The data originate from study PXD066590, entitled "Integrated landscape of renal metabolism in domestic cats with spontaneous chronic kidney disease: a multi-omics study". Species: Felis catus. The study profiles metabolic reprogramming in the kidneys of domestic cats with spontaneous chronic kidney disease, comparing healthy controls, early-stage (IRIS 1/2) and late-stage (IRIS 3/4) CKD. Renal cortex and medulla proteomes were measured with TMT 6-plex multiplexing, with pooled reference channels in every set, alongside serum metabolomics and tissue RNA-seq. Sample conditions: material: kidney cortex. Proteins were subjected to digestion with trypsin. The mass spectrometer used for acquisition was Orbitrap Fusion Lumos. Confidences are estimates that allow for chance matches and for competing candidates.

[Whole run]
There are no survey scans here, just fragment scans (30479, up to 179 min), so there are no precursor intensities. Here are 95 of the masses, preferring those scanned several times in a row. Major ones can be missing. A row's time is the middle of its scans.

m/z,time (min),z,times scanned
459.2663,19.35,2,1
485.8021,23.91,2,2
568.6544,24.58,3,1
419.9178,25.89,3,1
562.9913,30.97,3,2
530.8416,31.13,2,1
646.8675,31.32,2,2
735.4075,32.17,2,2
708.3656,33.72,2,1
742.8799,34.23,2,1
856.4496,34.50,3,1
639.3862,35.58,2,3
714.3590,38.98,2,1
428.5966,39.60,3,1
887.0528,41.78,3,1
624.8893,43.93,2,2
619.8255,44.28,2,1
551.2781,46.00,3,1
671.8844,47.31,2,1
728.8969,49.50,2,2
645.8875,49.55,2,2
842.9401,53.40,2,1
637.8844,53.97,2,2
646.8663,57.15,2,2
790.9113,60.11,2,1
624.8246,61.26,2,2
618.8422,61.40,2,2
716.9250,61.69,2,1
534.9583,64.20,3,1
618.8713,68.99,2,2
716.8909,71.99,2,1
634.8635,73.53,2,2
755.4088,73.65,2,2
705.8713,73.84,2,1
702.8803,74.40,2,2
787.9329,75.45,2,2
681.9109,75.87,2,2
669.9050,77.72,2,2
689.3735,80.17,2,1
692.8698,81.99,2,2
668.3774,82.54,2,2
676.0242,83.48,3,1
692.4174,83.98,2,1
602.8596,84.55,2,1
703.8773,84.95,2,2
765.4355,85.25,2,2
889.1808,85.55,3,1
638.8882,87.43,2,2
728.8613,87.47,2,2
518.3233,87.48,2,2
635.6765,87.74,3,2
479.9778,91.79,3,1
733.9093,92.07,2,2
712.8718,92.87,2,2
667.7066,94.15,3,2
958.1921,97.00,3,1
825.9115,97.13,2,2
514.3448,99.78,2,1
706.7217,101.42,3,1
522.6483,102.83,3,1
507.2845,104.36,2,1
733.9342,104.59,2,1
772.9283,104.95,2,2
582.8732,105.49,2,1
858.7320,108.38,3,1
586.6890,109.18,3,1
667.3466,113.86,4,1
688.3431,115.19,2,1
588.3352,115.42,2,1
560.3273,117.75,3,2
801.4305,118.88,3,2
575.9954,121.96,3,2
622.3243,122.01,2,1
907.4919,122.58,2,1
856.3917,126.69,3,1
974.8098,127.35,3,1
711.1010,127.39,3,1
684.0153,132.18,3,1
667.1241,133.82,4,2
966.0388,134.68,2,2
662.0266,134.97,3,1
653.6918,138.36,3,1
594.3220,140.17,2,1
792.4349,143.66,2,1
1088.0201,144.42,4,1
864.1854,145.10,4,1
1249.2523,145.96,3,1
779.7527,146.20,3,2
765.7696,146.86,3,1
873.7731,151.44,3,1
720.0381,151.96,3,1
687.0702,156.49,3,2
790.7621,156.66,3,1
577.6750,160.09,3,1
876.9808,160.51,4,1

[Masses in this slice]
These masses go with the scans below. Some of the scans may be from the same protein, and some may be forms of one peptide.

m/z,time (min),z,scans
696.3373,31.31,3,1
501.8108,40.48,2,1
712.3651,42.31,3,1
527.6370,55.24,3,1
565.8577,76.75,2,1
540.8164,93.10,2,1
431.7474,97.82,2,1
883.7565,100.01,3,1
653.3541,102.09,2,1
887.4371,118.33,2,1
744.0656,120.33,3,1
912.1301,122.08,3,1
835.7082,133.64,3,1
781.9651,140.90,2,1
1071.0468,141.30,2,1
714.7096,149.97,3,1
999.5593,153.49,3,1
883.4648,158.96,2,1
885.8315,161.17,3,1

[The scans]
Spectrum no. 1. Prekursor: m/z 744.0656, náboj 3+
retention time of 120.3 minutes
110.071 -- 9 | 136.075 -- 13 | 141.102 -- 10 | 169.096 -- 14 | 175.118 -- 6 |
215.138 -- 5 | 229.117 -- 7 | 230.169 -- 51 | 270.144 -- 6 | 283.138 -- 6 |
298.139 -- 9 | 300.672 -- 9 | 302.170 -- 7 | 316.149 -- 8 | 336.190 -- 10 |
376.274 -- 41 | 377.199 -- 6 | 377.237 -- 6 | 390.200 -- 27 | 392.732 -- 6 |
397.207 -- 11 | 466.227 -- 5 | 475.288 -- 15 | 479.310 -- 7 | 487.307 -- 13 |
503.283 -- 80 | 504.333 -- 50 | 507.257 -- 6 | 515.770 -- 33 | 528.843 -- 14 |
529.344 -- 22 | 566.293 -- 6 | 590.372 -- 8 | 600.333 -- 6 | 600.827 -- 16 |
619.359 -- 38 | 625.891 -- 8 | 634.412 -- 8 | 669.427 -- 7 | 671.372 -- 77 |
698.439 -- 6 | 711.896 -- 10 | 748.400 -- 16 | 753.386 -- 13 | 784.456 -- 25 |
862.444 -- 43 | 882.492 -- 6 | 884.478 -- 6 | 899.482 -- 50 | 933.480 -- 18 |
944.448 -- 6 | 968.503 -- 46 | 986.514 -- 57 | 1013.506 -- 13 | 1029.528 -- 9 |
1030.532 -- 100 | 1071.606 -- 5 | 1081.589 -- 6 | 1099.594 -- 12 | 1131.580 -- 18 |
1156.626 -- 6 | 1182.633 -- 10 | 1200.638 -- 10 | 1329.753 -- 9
Explained peaks: y1 +K(tmt) (376.27), y2 +Q (504.33), y3 +D (619.36), y4 +E (748.40), y5 +N (862.44), y6 +A (933.48), y7 +P (1030.53), y7^2 (515.77), y8 +T (1131.58), y8^2 (566.29), b1 +(tmt)-C(cam) (390.20), b2 +I (503.28), b3 +P (600.33), b4 +A (671.37), b5 +L (784.46), b6 +D (899.48), b7 +S (986.51), b8 +I (1099.59), b9 +T (1200.64), y2-NH3 (487.31), y7-NH3 (1013.51), y7-NH3^2 (507.26), b7-H2O (968.50), b8-H2O (1081.59), b9-H2O (1182.63), a2 (475.29), a8 (1071.61), PA-CO internal (141.10), PA internal (169.10), IT internal (215.14), LD internal (229.12), TPA internal (270.14), PAN internal (283.14), LDS-H2O internal (298.14), SIT internal (302.17), LDS internal (316.15), PALD internal (397.21), whole tag (230.17)
Hits:
* (tmt)-C(cam)IPALDSITPANEDQK(tmt) | near certain, 99%
From: 60 kDa heat shock protein, mitochondrial (A0ABI7YC12)

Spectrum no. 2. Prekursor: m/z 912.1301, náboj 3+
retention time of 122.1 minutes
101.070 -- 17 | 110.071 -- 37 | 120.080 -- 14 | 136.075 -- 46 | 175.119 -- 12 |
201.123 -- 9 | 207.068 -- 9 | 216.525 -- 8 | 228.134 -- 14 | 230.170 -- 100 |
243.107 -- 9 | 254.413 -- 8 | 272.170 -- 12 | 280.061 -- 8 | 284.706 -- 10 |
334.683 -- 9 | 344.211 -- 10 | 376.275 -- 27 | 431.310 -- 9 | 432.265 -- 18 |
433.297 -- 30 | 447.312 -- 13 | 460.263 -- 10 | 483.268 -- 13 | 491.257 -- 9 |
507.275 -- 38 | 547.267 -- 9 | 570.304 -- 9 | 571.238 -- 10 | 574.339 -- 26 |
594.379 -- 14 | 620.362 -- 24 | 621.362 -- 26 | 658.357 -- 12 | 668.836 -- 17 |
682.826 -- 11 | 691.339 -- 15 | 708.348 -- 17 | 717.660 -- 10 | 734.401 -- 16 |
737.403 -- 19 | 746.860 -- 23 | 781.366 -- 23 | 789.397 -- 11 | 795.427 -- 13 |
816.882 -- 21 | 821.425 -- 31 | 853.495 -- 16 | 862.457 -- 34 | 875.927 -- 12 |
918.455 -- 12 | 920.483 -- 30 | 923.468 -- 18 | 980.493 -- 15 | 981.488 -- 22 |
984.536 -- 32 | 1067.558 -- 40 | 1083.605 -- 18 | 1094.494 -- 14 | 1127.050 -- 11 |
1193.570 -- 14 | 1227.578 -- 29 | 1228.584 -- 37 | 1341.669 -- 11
Explained peaks: none
Hits: no reliable match
Seems to contain ions of: (tmt)-NYINQYSDIAVQM(ox)MMHM(ox)QPR, 3+, precursor 911.09. Ions: y1 (175.12), y2 (272.17), b2 (507.28), y4 (547.27), b3 (620.36), b4 (734.40), b5 (862.46), b8 (1227.58)

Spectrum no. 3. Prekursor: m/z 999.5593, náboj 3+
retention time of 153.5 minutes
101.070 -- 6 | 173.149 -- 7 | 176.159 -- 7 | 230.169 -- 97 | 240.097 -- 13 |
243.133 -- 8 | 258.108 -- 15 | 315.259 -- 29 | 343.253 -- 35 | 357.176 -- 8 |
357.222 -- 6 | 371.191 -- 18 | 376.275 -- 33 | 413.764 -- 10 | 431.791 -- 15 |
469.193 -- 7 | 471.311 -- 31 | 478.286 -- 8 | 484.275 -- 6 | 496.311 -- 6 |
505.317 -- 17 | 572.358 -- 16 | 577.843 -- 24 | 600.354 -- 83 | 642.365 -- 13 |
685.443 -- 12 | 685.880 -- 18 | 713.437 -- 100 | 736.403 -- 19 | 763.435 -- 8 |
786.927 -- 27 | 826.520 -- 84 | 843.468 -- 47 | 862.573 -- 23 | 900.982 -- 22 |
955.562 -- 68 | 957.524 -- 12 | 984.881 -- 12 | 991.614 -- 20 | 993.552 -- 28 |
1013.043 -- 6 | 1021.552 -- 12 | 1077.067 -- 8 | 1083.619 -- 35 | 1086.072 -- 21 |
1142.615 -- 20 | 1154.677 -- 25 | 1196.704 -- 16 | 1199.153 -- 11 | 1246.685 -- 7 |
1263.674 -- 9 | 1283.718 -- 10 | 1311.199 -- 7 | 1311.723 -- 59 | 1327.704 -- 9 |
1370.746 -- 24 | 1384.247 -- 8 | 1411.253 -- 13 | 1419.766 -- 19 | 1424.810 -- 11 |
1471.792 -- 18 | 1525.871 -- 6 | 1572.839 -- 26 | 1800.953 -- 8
Explained peaks: y1 +K(tmt) (376.28), y2 +E (505.32), y3 +K(tmt) (862.57), y3^2 (431.79), y4 +E (991.61), y4^2 (496.31), y5 +Y (1154.68), y5^2 (577.84), y6 +E (1283.72), y6^2 (642.37), y7 +S (1370.75), y7^2 (685.88), y8 +T (1471.79), y8^2 (736.40), y9 +T (1572.84), y9^2 (786.93), y10^2 +I (843.47), y11 +D (1800.95), y11^2 (900.98), y12^2 +L (957.52), y13^2 +Q (1021.55), y14^2 +E (1086.07), y15^2 +I (1142.62), y16^2 +I (1199.15), y17^2 +E (1263.67), y18^2 +Q (1327.70), b1 +(tmt)-I (343.25), b2 +Q (471.31), b3 +E (600.35), b4 +I (713.44), b5 +I (826.52), b6 +E (955.56), b7 +Q (1083.62), b8 +L (1196.70), b9 +D (1311.72), b10 +I (1424.81), b11 +T (1525.87), b17^2 (1246.69), b18^2 +E (1311.20), y13-NH3^2 (1013.04), y14-H2O^2 (1077.07), a1 (315.26), a3 (572.36), a4 (685.44), precursor-H2O^3 (993.55), QE-H2O internal (240.10), EI internal (243.13), QE internal (258.11), QLD internal (357.18), QEI internal (371.19), QEII internal (484.28), imm. Q (101.07), whole tag (230.17)
Hits:
* (tmt)-IQEIIEQLDITTSEYEK(tmt)EK(tmt) | near certain, 99%
From: 60 kDa heat shock protein, mitochondrial (A0ABI7YC12)

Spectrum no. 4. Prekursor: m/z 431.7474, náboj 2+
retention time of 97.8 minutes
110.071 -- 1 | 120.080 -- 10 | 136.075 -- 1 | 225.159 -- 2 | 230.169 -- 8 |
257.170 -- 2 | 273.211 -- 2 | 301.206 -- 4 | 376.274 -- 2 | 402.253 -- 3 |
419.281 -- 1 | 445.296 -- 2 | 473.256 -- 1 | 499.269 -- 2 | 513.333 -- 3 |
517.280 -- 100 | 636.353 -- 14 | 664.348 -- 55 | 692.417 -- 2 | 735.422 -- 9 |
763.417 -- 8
Explained peaks: none
Hits: no reliable match

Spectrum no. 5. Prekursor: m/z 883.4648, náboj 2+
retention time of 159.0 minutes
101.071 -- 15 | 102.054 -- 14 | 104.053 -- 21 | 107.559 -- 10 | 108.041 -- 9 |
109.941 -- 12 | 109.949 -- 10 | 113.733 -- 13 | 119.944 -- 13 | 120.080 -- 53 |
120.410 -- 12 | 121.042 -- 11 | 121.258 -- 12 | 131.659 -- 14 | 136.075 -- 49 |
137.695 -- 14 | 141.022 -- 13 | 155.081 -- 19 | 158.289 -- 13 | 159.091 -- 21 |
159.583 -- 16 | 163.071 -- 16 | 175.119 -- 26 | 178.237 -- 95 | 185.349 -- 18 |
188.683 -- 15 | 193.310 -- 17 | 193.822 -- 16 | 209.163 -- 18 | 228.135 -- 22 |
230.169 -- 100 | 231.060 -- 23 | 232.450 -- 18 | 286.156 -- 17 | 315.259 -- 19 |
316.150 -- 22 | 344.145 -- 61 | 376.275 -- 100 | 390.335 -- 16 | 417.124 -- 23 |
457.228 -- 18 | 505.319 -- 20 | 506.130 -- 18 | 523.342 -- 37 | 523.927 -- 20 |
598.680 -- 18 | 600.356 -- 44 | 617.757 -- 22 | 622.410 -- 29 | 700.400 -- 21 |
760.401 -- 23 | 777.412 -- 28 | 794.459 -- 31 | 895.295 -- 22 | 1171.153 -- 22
Explained peaks: y1 +K(tmt) (376.28), y2 +F (523.34), y3 +V (622.41), y5 +GD (794.46), b2 +DD (231.06), b3 +L (344.15), b4 +I (457.23), a3 (316.15), imm. E (102.05), imm. F (120.08), whole tag (230.17)
Hits:
* DDLIIC(cam)EIGDVFK(tmt) | near certain, 99%
From: POTRA domain-containing protein (SAMM50, A0ABI7YF38)

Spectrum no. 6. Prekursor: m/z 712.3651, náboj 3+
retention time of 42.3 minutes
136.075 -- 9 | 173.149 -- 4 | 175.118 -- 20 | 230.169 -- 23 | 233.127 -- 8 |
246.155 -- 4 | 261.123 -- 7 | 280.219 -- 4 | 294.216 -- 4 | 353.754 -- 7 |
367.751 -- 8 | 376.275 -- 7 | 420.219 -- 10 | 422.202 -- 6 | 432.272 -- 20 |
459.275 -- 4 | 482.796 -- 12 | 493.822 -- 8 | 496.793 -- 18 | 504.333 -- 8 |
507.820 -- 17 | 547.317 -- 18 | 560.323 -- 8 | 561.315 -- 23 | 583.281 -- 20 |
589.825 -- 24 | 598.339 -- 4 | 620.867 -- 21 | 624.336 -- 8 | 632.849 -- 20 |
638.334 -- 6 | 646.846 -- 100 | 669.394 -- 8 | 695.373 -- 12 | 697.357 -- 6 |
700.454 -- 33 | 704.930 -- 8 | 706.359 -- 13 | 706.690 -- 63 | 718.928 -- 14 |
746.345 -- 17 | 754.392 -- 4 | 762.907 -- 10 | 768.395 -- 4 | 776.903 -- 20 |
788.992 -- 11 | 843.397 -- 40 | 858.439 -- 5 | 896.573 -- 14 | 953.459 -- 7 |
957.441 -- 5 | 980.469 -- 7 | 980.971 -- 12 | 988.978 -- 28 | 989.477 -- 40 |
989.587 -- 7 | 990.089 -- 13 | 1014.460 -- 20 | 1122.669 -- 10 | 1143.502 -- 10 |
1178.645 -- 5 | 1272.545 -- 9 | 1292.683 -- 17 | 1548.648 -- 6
Explained peaks: y1 +R (175.12), y2 +A (246.16), y4 +SS (420.22), y5 +Y (583.28), y6 +Y (746.35), y7 +P (843.40), y7^2 (422.20), y8 +N (957.44), y9 +G (1014.46), y10 +E (1143.50), y11 +E (1272.55), y13 +FE (1548.65), b1^2 +(tmt)-K(tmt) (294.22), b2^2 +F (367.75), b3^2 +E (432.27), b4^2 +E (496.79), b5^2 +E (561.32), b6 +G (1178.65), b6^2 (589.83), b7 +N (1292.68), b7^2 (646.85), b8^2 +P (695.37), b9^2 +Y (776.90), b10^2 +Y (858.44), b7-NH3^2 (638.33), b9-NH3^2 (768.40), precursor-H2O^3 (706.36), precursor-NH3^3 (706.69), PY-CO internal (233.13), PY internal (261.12), imm. Y (136.08), whole tag (230.17)
Hits:
* (tmt)-K(tmt)FEEEGNPYYSSAR | near certain, 99%
From: methylcrotonoyl-CoA carboxylase (MCCC2, A0ABI8ABF5)
Likely also present: (tmt)-ASATPK(tmt)PEPVPVQK(tmt), 3+, precursor 712.77. Ions: y1 (376.28), b3 (459.28), y2 (504.33), b4 (560.32), y4 (700.45), y6 (896.57), y8 (1122.67)

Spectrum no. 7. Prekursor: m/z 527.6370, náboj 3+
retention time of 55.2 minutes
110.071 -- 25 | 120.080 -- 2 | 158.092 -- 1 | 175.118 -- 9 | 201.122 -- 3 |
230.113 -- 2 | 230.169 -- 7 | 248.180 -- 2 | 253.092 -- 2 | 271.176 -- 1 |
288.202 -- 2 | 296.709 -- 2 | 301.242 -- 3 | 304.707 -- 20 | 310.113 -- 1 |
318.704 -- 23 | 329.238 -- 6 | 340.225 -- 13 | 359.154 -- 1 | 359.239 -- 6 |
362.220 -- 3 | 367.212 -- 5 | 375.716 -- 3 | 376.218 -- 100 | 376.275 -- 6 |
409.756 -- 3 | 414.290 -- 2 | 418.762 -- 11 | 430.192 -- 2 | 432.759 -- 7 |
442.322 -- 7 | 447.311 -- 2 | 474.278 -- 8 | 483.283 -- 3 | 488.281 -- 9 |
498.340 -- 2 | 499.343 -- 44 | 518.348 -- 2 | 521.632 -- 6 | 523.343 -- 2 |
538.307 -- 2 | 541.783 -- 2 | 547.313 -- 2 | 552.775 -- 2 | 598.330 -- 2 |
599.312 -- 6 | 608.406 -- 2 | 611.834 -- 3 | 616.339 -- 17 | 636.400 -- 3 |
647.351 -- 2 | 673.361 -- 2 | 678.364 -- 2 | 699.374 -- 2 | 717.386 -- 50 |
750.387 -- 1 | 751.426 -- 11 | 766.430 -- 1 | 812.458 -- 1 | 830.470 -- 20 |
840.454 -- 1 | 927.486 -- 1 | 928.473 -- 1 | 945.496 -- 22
Explained peaks: y1 +R (175.12), y2 +I (288.20), y3 +A (359.24), y4 +E (488.28), y5 +Q (616.34), y6 +T (717.39), y7 +I (830.47), y8 +D (945.50), y9^2 +H (541.78), b1 +(tmt)-V (329.24), b2 +L (442.32), b3 +G (499.34), b4 +H (636.40), b4^2 (318.70), b5 +D (751.43), b5^2 (376.22), b6^2 +I (432.76), b7^2 +T (483.28), b8^2 +Q (547.31), b9^2 +E (611.83), b10^2 +A (647.35), y1-NH3 (158.09), y2-NH3 (271.18), y5-H2O (598.33), y5-NH3 (599.31), y6-H2O (699.37), y7-H2O (812.46), y8-H2O (927.49), y8-NH3 (928.47), b5-H2O^2 (367.21), b7-H2O^2 (474.28), b8-H2O^2 (538.31), a1 (301.24), a4 (608.41), precursor-H2O^3 (521.63), TQ internal (230.11), HD internal (253.09), GHD internal (310.11), TQE internal (359.15), TQEA internal (430.19), imm. H (110.07), whole tag (230.17)
Hits:
* (tmt)-VLGHDITQEAIR | near certain, 99%
From: Saposin B-type domain-containing protein (LOC123384520, A0ABI7VZ12)

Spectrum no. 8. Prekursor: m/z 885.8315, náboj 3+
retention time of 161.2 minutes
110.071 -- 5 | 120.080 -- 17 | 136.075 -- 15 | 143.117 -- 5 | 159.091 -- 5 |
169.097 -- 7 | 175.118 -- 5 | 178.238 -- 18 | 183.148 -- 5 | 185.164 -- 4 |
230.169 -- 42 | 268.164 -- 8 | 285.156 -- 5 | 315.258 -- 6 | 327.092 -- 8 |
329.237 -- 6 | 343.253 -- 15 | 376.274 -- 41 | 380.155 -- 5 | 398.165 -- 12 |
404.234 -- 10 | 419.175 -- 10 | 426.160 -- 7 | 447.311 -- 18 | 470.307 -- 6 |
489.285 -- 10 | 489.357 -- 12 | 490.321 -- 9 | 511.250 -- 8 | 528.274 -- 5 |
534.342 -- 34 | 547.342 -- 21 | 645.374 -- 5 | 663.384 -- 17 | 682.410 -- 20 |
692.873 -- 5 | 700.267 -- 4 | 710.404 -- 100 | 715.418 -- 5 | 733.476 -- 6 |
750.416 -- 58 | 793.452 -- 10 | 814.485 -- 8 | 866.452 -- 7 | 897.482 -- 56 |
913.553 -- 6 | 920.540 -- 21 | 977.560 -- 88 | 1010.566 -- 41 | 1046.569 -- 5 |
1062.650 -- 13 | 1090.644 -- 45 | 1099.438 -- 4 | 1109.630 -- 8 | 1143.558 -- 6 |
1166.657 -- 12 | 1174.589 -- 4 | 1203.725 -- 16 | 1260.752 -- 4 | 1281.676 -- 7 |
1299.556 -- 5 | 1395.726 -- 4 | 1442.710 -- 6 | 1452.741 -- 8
Explained peaks: y1 +K(tmt) (376.27), y2 +A (447.31), y3 +S (534.34), y4 +E (663.38), y5 +S (750.42), y6 +F (897.48), y7 +L (1010.57), y8 +V (1109.63), y9 +G (1166.66), y10 +N(deam) (1281.68), y11 +N (1395.73), y12 +G (1452.74), b1 +(tmt)-I (343.25), b2 +F (490.32), b3 +G (547.34), b4 +Y (710.40), b6 +PI (920.54), b7 +G (977.56), b8 +I (1090.64), b9 +I (1203.73), b10 +G (1260.75), y4-H2O (645.37), a1 (315.26), a4 (682.41), a8 (1062.65), PIG internal (268.16), IGN internal (285.16), imm. F (120.08), imm. Y (136.08), whole tag (230.17)
Hits:
* (tmt)-IFGYPIGIIGNN(deam)GVLFSESAK(tmt) | very likely, 95%
From: methylcrotonoyl-CoA carboxylase (MCCC2, A0ABI8ABF5)

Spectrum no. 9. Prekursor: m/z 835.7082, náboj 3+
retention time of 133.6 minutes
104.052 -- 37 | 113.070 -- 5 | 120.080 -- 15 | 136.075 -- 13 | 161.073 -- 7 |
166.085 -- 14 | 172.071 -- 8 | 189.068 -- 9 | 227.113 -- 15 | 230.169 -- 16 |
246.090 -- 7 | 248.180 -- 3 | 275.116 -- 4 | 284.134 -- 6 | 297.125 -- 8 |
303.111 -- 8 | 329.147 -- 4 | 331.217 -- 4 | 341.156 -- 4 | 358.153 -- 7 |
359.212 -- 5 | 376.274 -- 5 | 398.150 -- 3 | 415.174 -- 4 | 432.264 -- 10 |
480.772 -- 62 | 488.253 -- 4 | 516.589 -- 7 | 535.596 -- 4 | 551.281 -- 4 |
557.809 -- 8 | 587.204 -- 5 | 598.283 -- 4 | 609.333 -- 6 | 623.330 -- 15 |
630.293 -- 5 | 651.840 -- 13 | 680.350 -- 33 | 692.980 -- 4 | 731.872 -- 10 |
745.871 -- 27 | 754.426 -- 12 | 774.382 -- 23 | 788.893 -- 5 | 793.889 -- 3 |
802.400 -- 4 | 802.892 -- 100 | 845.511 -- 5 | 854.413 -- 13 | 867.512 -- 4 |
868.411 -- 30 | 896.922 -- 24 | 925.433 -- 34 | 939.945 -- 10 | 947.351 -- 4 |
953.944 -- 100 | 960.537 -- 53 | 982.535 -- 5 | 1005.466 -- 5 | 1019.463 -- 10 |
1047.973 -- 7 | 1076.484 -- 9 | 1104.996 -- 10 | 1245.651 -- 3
Explained peaks: y1 +F (166.09), y2 +M (297.13), b1 +(tmt)-E (359.21), b2 +E (488.25), b3 +K(tmt) (845.51), b4 +D (960.54), b4^2 (480.77), b6^2 +PG (557.81), b7 +M (1245.65), b7^2 (623.33), b8^2 +G (651.84), b9^2 +G (680.35), b10^2 +M (745.87), b11^2 +G (774.38), b12^2 +G (802.89), b13^2 +M (868.41), b14^2 +G (896.92), b15^2 +G (925.43), b16^2 +G (953.94), b17^2 +M (1019.46), b18^2 +G (1047.97), b19^2 +G (1076.48), b20^2 +G (1105.00), b12-H2O^2 (793.89), a1 (331.22), GM-CO internal (161.07), GGG internal (172.07), GM internal (189.07), GMG internal (246.09), GMGG internal (303.11), imm. M (104.05), imm. F (120.08), whole tag (230.17)
Hits:
* (tmt)-EEK(tmt)DPGMGGMGGMGGGMGGGMF | near certain, 99%
From: 60 kDa heat shock protein, mitochondrial (A0ABI7YC12)

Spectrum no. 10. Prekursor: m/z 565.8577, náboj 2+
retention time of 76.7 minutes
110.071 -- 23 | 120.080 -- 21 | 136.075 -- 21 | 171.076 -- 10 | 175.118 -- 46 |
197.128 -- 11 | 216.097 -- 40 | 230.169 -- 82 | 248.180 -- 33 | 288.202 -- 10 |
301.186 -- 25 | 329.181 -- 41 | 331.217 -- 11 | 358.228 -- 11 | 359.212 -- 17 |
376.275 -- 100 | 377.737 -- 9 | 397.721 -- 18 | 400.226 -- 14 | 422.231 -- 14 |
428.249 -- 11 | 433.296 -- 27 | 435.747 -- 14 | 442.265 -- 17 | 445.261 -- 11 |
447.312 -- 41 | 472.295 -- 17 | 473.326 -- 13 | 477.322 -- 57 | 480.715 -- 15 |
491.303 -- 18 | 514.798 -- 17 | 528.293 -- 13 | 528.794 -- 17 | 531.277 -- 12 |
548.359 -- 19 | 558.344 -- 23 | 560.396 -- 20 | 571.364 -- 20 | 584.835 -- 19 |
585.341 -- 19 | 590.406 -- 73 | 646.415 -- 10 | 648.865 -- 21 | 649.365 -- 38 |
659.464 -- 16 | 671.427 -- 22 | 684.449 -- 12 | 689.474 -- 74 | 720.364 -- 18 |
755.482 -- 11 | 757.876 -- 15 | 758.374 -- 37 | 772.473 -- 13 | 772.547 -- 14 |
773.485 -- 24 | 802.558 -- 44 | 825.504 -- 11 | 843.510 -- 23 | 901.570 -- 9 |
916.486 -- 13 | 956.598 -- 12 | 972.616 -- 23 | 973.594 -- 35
Explained peaks: y1 +R (175.12), y2 +I (288.20), y7 (773.49), b1 +(tmt)-Q (358.23), b2 +S (445.26), b3 +L (558.34), b4 +L (671.43), b5 +T (772.47), b6 +A (843.51), b7 +I (956.60), y7-H2O (755.48), b6-H2O (825.50), whole tag (230.17)
Hits:
* (tmt)-QSLLTAIR | very likely, 90%
From: Cordon-bleu ubiquitin-like domain-containing protein (COBLL1, A0ABI7ZK83)

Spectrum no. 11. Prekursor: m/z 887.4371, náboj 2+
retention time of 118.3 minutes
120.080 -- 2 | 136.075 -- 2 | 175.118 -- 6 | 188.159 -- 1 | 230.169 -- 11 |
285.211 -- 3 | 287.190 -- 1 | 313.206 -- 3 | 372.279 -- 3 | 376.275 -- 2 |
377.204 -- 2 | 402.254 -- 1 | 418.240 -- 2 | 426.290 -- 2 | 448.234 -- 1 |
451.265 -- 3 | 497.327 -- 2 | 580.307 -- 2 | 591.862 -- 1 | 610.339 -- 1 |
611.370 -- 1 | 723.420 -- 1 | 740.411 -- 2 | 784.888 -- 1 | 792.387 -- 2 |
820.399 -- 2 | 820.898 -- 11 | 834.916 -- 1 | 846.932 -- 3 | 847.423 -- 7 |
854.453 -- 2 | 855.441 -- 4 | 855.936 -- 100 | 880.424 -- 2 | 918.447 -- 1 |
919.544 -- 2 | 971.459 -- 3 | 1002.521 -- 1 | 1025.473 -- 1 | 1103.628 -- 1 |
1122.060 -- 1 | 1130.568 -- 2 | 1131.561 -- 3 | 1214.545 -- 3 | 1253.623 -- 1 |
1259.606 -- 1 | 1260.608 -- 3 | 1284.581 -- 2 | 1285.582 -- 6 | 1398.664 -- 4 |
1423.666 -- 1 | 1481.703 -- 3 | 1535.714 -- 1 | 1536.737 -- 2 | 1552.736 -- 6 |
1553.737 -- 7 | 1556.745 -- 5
Explained peaks: y1 +R (175.12), y3 +YL (451.27), y4 +E (580.31), y10 (1284.58), b1 +(tmt)-M(ox) (377.20), b6 (918.45), b2-CH4SO (426.29), b3-CH4SO (497.33), b4-CH4SO (611.37), b5-CH4SO (740.41), b6-CH4SO (854.45), b8-CH4SO (1130.57), b9-CH4SO (1259.61), precursor-CH4SO^2 (855.44), imm. F (120.08), imm. Y (136.08), whole tag (230.17)
Hits:
* (tmt)-M(ox)LANENFEEYLR | very likely, 90%
From: Cytosolic fatty-acid binding proteins domain-containing protein (RBP1, A0ABI7XRT8)

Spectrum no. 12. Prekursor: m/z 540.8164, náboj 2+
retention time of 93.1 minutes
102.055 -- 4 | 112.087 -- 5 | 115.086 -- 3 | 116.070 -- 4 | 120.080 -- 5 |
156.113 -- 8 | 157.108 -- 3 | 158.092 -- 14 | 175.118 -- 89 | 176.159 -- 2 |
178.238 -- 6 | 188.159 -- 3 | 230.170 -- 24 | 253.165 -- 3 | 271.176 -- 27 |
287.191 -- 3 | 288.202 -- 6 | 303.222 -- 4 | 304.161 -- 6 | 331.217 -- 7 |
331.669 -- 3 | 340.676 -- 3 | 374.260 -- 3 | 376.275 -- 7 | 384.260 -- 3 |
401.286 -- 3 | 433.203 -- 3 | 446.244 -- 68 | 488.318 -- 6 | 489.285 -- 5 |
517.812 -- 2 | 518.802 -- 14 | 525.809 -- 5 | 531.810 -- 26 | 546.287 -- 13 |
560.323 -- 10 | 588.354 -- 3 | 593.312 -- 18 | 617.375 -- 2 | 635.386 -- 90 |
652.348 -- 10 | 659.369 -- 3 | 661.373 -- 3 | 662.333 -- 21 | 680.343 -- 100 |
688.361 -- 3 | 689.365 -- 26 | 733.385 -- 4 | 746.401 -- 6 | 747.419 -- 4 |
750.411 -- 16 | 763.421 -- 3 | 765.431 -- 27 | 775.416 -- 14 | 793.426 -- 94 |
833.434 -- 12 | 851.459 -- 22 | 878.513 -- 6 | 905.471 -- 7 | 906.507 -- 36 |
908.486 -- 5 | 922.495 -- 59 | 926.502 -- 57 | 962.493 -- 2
Explained peaks: y1 +R (175.12), y2 +L (288.20), y3 +I (401.29), y4 +S (488.32), y5 +F (635.39), y6 +D (750.41), b1 +(tmt)-T (331.22), b2 +D (446.24), b3 +F (593.31), b4 +S (680.34), b5 +I (793.43), b6 +L (906.51), y1-H2O (157.11), y1-NH3 (158.09), y2-NH3 (271.18), y3-NH3 (384.26), y5-H2O (617.38), y6-NH3 (733.39), b4-H2O (662.33), b5-H2O (775.42), a1 (303.22), a4 (652.35), a5 (765.43), a6 (878.51), precursor-H2O^2 (531.81), imm. R-NH3 (112.09), imm. F (120.08), whole tag (230.17)
Hits:
* (tmt)-TDFSILR | near certain, 99%
From: methylcrotonoyl-CoA carboxylase (MCCC2, A0ABI8ABF5)

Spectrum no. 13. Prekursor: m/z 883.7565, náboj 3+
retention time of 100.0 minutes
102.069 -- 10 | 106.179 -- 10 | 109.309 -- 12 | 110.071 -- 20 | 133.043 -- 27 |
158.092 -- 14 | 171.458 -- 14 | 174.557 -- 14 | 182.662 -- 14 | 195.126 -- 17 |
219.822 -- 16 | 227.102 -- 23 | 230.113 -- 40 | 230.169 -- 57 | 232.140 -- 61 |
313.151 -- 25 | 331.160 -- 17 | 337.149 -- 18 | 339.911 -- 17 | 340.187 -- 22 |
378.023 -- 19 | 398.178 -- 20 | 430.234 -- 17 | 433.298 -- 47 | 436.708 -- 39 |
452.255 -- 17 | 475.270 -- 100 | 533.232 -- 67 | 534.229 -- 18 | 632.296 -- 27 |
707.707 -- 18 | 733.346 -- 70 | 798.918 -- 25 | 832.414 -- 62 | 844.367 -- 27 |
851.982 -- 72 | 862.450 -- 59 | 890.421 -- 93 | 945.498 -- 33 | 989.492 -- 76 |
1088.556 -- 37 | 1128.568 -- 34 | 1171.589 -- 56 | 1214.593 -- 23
Explained peaks: y2 +GR (232.14), y5 +GED (533.23), y6 +V (632.30), y7 +T (733.35), y8 +V (832.41), y9 +I (945.50), y11 +PE (1171.59), b3 +(tmt)-SSA (475.27), b7 (890.42), b8 +V (989.49), b9 +V (1088.56), y1-NH3 (158.09), PE internal (227.10), PEI internal (340.19), imm. C(cam) (133.04), whole tag (230.17)
Hits:
* (tmt)-SSAPC(cam)TGVVC(cam)DNPEIVTVGEDGR at M+1 | near certain, 99%
From: Nucleoporin 43 (NUP43, A0ABI7XIC3)

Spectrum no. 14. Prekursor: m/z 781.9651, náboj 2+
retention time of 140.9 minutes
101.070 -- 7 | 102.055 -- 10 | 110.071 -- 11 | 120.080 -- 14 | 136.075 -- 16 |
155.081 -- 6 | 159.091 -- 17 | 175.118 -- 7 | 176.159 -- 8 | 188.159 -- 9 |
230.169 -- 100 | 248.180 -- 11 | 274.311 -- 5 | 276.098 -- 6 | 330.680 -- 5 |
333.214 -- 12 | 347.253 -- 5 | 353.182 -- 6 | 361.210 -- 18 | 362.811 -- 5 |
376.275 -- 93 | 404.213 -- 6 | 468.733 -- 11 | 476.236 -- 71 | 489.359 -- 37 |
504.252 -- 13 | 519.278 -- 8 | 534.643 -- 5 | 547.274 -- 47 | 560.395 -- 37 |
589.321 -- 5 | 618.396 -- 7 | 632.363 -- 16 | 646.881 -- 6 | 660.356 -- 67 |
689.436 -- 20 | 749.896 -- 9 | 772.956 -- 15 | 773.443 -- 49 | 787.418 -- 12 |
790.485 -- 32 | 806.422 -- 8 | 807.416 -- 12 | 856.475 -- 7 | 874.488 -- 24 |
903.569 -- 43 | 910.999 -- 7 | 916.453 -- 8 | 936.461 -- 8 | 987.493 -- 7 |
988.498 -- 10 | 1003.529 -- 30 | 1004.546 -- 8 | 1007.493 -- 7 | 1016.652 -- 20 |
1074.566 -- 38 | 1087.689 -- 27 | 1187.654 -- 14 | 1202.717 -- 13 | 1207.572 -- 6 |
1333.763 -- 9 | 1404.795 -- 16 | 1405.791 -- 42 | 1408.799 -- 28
Explained peaks: y1 +K(tmt) (376.28), y2 +I (489.36), y3 +A (560.40), y4 +E (689.44), y5 +T (790.49), y6 +L (903.57), y7 +I (1016.65), y8 +A (1087.69), y9 +D (1202.72), b1 +(tmt)-M (361.21), b2 +D (476.24), b3 +A (547.27), b4 +I (660.36), b5 +L (773.44), b6 +T (874.49), b7 +E (1003.53), b8 +A (1074.57), b9 +I (1187.65), b6-H2O (856.48), a1 (333.21), a3 (519.28), a4 (632.36), precursor-H2O^2 (772.96), imm. E (102.06), whole tag (230.17)
Hits:
* (tmt)-MDAILTEAIK(tmt) | near certain, 99%
From: Heterochromatin protein 1-binding protein 3 (HP1BP3, A0ABI8A7Z1)

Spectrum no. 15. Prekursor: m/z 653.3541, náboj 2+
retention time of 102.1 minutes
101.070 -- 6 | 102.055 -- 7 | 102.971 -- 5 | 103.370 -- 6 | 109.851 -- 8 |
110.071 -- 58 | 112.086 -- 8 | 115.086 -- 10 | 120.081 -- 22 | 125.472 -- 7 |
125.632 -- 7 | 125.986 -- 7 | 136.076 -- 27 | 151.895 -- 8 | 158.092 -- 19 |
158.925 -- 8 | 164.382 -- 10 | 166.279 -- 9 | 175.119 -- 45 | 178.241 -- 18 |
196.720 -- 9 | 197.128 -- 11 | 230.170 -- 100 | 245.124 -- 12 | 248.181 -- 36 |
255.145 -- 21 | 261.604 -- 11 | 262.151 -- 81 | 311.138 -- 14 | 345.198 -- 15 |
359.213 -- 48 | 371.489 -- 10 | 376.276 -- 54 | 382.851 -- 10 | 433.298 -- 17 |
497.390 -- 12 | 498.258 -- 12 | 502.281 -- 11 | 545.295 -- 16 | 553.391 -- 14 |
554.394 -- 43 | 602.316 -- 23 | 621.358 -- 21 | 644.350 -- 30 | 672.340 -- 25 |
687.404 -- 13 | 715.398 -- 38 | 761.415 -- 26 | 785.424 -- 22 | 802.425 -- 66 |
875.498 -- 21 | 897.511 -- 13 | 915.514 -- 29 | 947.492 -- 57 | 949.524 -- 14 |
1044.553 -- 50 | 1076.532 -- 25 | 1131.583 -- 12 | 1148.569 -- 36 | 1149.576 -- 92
Explained peaks: y1 +R (175.12), y2 +S (262.15), y7 (761.42), y8 +W (947.49), b1 +(tmt)-E (359.21), b2 +W (545.30), b3 +G (602.32), b4 +L (715.40), b5 +S (802.43), b6 +L (915.51), b7 +E (1044.55), b8 +S (1131.58), y1-NH3 (158.09), y2-NH3 (245.12), b6-H2O (897.51), a4 (687.40), precursor-H2O^2 (644.35), imm. E (102.06), imm. R-NH3 (112.09), whole tag (230.17)
Hits:
* (tmt)-EWGLSLESR | near certain, 99%
From: 3 beta-hydroxysteroid dehydrogenase/Delta 5-->4-isomerase (HSD3B1, G8GE25)

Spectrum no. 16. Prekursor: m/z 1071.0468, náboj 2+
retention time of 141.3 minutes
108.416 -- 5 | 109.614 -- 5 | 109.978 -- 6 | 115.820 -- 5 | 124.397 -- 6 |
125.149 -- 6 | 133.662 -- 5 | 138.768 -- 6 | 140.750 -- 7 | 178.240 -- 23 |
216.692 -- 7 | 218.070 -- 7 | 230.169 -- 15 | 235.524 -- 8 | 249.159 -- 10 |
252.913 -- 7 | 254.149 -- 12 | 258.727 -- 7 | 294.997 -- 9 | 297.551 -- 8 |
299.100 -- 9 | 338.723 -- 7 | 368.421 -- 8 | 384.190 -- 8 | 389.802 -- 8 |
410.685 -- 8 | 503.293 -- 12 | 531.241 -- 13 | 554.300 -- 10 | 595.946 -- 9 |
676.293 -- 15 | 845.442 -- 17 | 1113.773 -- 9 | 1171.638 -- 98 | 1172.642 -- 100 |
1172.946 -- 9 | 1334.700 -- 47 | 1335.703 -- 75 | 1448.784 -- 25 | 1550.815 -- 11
Explained peaks: y13 (1335.70), y14 +I (1448.78), b10 (1334.70), y9-NH3 (845.44), whole tag (230.17)
Hits:
* (tmt)-M(ox)AGWIC(cam)LVTGAGGFLGQR at M+2 | long shot, 15%
* (tmt)-M(ox)AGWIC(cam)LVTGAGGFLGQ(deam)R at M+1 | long shot, 10%
From: 3 beta-hydroxysteroid dehydrogenase/Delta 5-->4-isomerase (HSD3B1, G8GE25), if the peptide is right

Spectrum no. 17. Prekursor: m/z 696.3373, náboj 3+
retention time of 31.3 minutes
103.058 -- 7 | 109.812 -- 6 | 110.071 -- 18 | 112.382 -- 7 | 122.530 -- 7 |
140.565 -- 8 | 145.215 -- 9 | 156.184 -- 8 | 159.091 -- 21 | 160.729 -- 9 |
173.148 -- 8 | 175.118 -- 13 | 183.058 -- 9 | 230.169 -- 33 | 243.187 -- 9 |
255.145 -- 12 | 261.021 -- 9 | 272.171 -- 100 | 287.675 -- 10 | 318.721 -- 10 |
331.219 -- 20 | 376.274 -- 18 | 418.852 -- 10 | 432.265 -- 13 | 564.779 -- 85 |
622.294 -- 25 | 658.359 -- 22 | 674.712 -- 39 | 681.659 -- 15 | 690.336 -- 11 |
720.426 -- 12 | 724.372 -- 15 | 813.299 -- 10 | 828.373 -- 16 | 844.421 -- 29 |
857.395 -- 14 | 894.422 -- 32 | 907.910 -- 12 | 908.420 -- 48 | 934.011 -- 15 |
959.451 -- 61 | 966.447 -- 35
Explained peaks: y1 +R (175.12), y2 +P (272.17), y9^2 (564.78), y10^2 +D (622.29), y14^2 (828.37), b1 +(tmt)-T (331.22), b2 +T (432.27), b4 +PE (658.36), b6 +AD (844.42), b7 +D (959.45), b14^2 (908.42), y2-NH3 (255.15), y6-NH3 (724.37), precursor-H2O^3 (690.34), imm. W (159.09), whole tag (230.17)
Hits:
* (tmt)-TTPEADDWSNPSREPR | very likely, 90%
From: Protein-serine/threonine kinase (PDK3, A0ABI7YB08)

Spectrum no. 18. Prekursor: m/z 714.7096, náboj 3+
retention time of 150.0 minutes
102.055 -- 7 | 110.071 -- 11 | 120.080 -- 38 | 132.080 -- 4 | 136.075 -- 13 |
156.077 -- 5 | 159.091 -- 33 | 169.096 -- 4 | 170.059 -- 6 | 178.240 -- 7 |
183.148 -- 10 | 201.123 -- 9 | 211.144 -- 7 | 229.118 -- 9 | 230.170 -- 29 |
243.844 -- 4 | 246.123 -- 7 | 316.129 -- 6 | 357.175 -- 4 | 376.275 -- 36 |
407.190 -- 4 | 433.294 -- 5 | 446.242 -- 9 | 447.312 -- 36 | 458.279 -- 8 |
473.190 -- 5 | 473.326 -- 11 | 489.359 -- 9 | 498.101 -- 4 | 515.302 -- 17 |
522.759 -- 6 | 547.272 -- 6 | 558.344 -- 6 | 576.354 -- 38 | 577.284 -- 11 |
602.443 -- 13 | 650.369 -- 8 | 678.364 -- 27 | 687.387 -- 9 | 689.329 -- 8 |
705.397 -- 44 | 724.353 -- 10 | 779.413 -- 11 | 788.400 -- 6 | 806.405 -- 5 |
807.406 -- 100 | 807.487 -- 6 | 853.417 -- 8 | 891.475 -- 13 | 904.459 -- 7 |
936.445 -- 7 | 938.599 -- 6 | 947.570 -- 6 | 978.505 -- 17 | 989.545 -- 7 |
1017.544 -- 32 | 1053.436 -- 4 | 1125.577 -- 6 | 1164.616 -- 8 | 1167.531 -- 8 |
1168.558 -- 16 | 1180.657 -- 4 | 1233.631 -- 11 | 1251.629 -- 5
Explained peaks: y1 +K(tmt) (376.28), y2 +A (447.31), y3 +E (576.35), y4 +E (705.40), y5 +W (891.48), y5^2 (446.24), y6 +S (978.51), y7 +F (1125.58), b2 +(tmt)-DL (458.28), b3 +G (515.30), b4 +Y (678.36), b5 +E (807.41), b6 +P (904.46), b7 +L (1017.54), b8 +F (1164.62), y3-H2O (558.34), y4-H2O (687.39), b9-H2O (1233.63), a4 (650.37), a5 (779.41), a7 (989.55), PL-CO internal (183.15), PL internal (211.14), WE internal (316.13), imm. E (102.06), imm. F (120.08), imm. Y (136.08), imm. W (159.09), whole tag (230.17)
Hits:
* (tmt)-DLGYEPLFSWEEAK(tmt) | near certain, 99%
From: 3 beta-hydroxysteroid dehydrogenase/Delta 5-->4-isomerase (HSD3B1, G8GE25)

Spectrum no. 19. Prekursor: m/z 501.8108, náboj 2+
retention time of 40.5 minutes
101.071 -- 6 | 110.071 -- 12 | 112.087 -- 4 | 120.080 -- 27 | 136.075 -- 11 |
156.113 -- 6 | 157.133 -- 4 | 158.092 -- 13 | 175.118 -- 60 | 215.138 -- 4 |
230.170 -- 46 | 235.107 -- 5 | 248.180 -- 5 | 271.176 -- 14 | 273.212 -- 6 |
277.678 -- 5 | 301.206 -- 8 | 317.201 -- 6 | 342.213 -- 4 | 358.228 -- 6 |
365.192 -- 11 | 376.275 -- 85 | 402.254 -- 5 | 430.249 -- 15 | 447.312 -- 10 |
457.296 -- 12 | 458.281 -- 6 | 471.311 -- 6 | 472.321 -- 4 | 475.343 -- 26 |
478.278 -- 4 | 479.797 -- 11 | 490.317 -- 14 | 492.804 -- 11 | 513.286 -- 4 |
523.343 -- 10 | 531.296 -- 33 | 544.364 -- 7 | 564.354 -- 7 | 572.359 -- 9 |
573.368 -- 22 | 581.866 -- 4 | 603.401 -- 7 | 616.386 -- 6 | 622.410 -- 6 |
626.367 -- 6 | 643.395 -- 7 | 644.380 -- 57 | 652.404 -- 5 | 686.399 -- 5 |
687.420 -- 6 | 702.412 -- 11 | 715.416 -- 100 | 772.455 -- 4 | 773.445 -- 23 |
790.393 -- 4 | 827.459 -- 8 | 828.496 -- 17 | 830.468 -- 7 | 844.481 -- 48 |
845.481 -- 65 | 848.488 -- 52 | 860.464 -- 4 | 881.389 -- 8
Explained peaks: y1 +R (175.12), y4 +LAL (472.32), y5 +T (573.37), y6 +E (702.41), b1 +(tmt)-A (301.21), b2 +E (430.25), b3 +T (531.30), b4 +L (644.38), b5 +A (715.42), b6 +L (828.50), y1-NH3 (158.09), y2-NH3 (271.18), y3-NH3 (342.21), b3-H2O (513.29), b4-H2O (626.37), a1 (273.21), a2 (402.25), a4 (616.39), a5 (687.42), precursor-H2O^2 (492.80), imm. R-NH3 (112.09), whole tag (230.17)
Hits:
* (tmt)-AETLALR | near certain, 99%
From: a variant or close relative of 5-phosphohydroxy-L-lysine phospho-lyase (PHYKPL, A0ABI7ZHG5)

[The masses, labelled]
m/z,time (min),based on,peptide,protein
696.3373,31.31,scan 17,(tmt)-TTPEADDWSNPSREPR,PDK3
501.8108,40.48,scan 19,(tmt)-AETLALR,a variant or close relative of PHYKPL
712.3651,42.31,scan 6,(tmt)-K(tmt)FEEEGNPYYSSAR,MCCC2
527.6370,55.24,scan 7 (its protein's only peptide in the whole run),(tmt)-VLGHDITQEAIR,Saposin B-type domain-containing protein (A0ABI7VZ12) (rests on one peptide)
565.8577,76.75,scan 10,(tmt)-QSLLTAIR,COBLL1
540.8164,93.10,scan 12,(tmt)-TDFSILR,MCCC2
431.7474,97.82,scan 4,unlabelled,-
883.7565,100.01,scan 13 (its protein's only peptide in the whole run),(tmt)-SSAPC(cam)TGVVC(cam)DNPEIVTVGEDGR at M+1,NUP43 (rests on one peptide)
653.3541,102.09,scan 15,(tmt)-EWGLSLESR,HSD3B1
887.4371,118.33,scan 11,(tmt)-M(ox)LANENFEEYLR,RBP1
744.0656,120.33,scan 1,(tmt)-C(cam)IPALDSITPANEDQK(tmt),"60 kDa heat shock protein, mitochondrial (A0ABI7YC12)"
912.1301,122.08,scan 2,unlabelled,-
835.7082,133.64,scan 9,(tmt)-EEK(tmt)DPGMGGMGGMGGGMGGGMF,"60 kDa heat shock protein, mitochondrial (A0ABI7YC12)"
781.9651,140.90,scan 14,(tmt)-MDAILTEAIK(tmt),HP1BP3
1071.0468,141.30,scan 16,(tmt)-M(ox)AGWIC(cam)LVTGAGGFLGQR at M+2 (only a guess),"HSD3B1, if the peptide is right"
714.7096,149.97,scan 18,(tmt)-DLGYEPLFSWEEAK(tmt),HSD3B1
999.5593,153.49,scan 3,(tmt)-IQEIIEQLDITTSEYEK(tmt)EK(tmt),"60 kDa heat shock protein, mitochondrial (A0ABI7YC12)"
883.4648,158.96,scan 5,DDLIIC(cam)EIGDVFK(tmt),SAMM50
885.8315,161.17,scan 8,(tmt)-IFGYPIGIIGNN(deam)GVLFSESAK(tmt),MCCC2

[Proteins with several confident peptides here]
- Scans 1, 3 and 9: 3 peptides of 60 kDa heat shock protein, mitochondrial (A0ABI7YC12). These scans cover residues 361-379, 437-452 and 542-563 of its 563 residues.
- Scans 6, 8 and 12: 3 peptides of methylcrotonoyl-CoA carboxylase (MCCC2, A0ABI8ABF5). These scans cover residues 404-424, 554-567 and 598-604 of its 605 residues.
- Scans 15 and 18: 2 peptides of 3 beta-hydroxysteroid dehydrogenase/Delta 5-->4-isomerase (HSD3B1, G8GE25). These scans cover residues 275-283 and 337-350 of its 373 residues. Scan 16 may belong here too.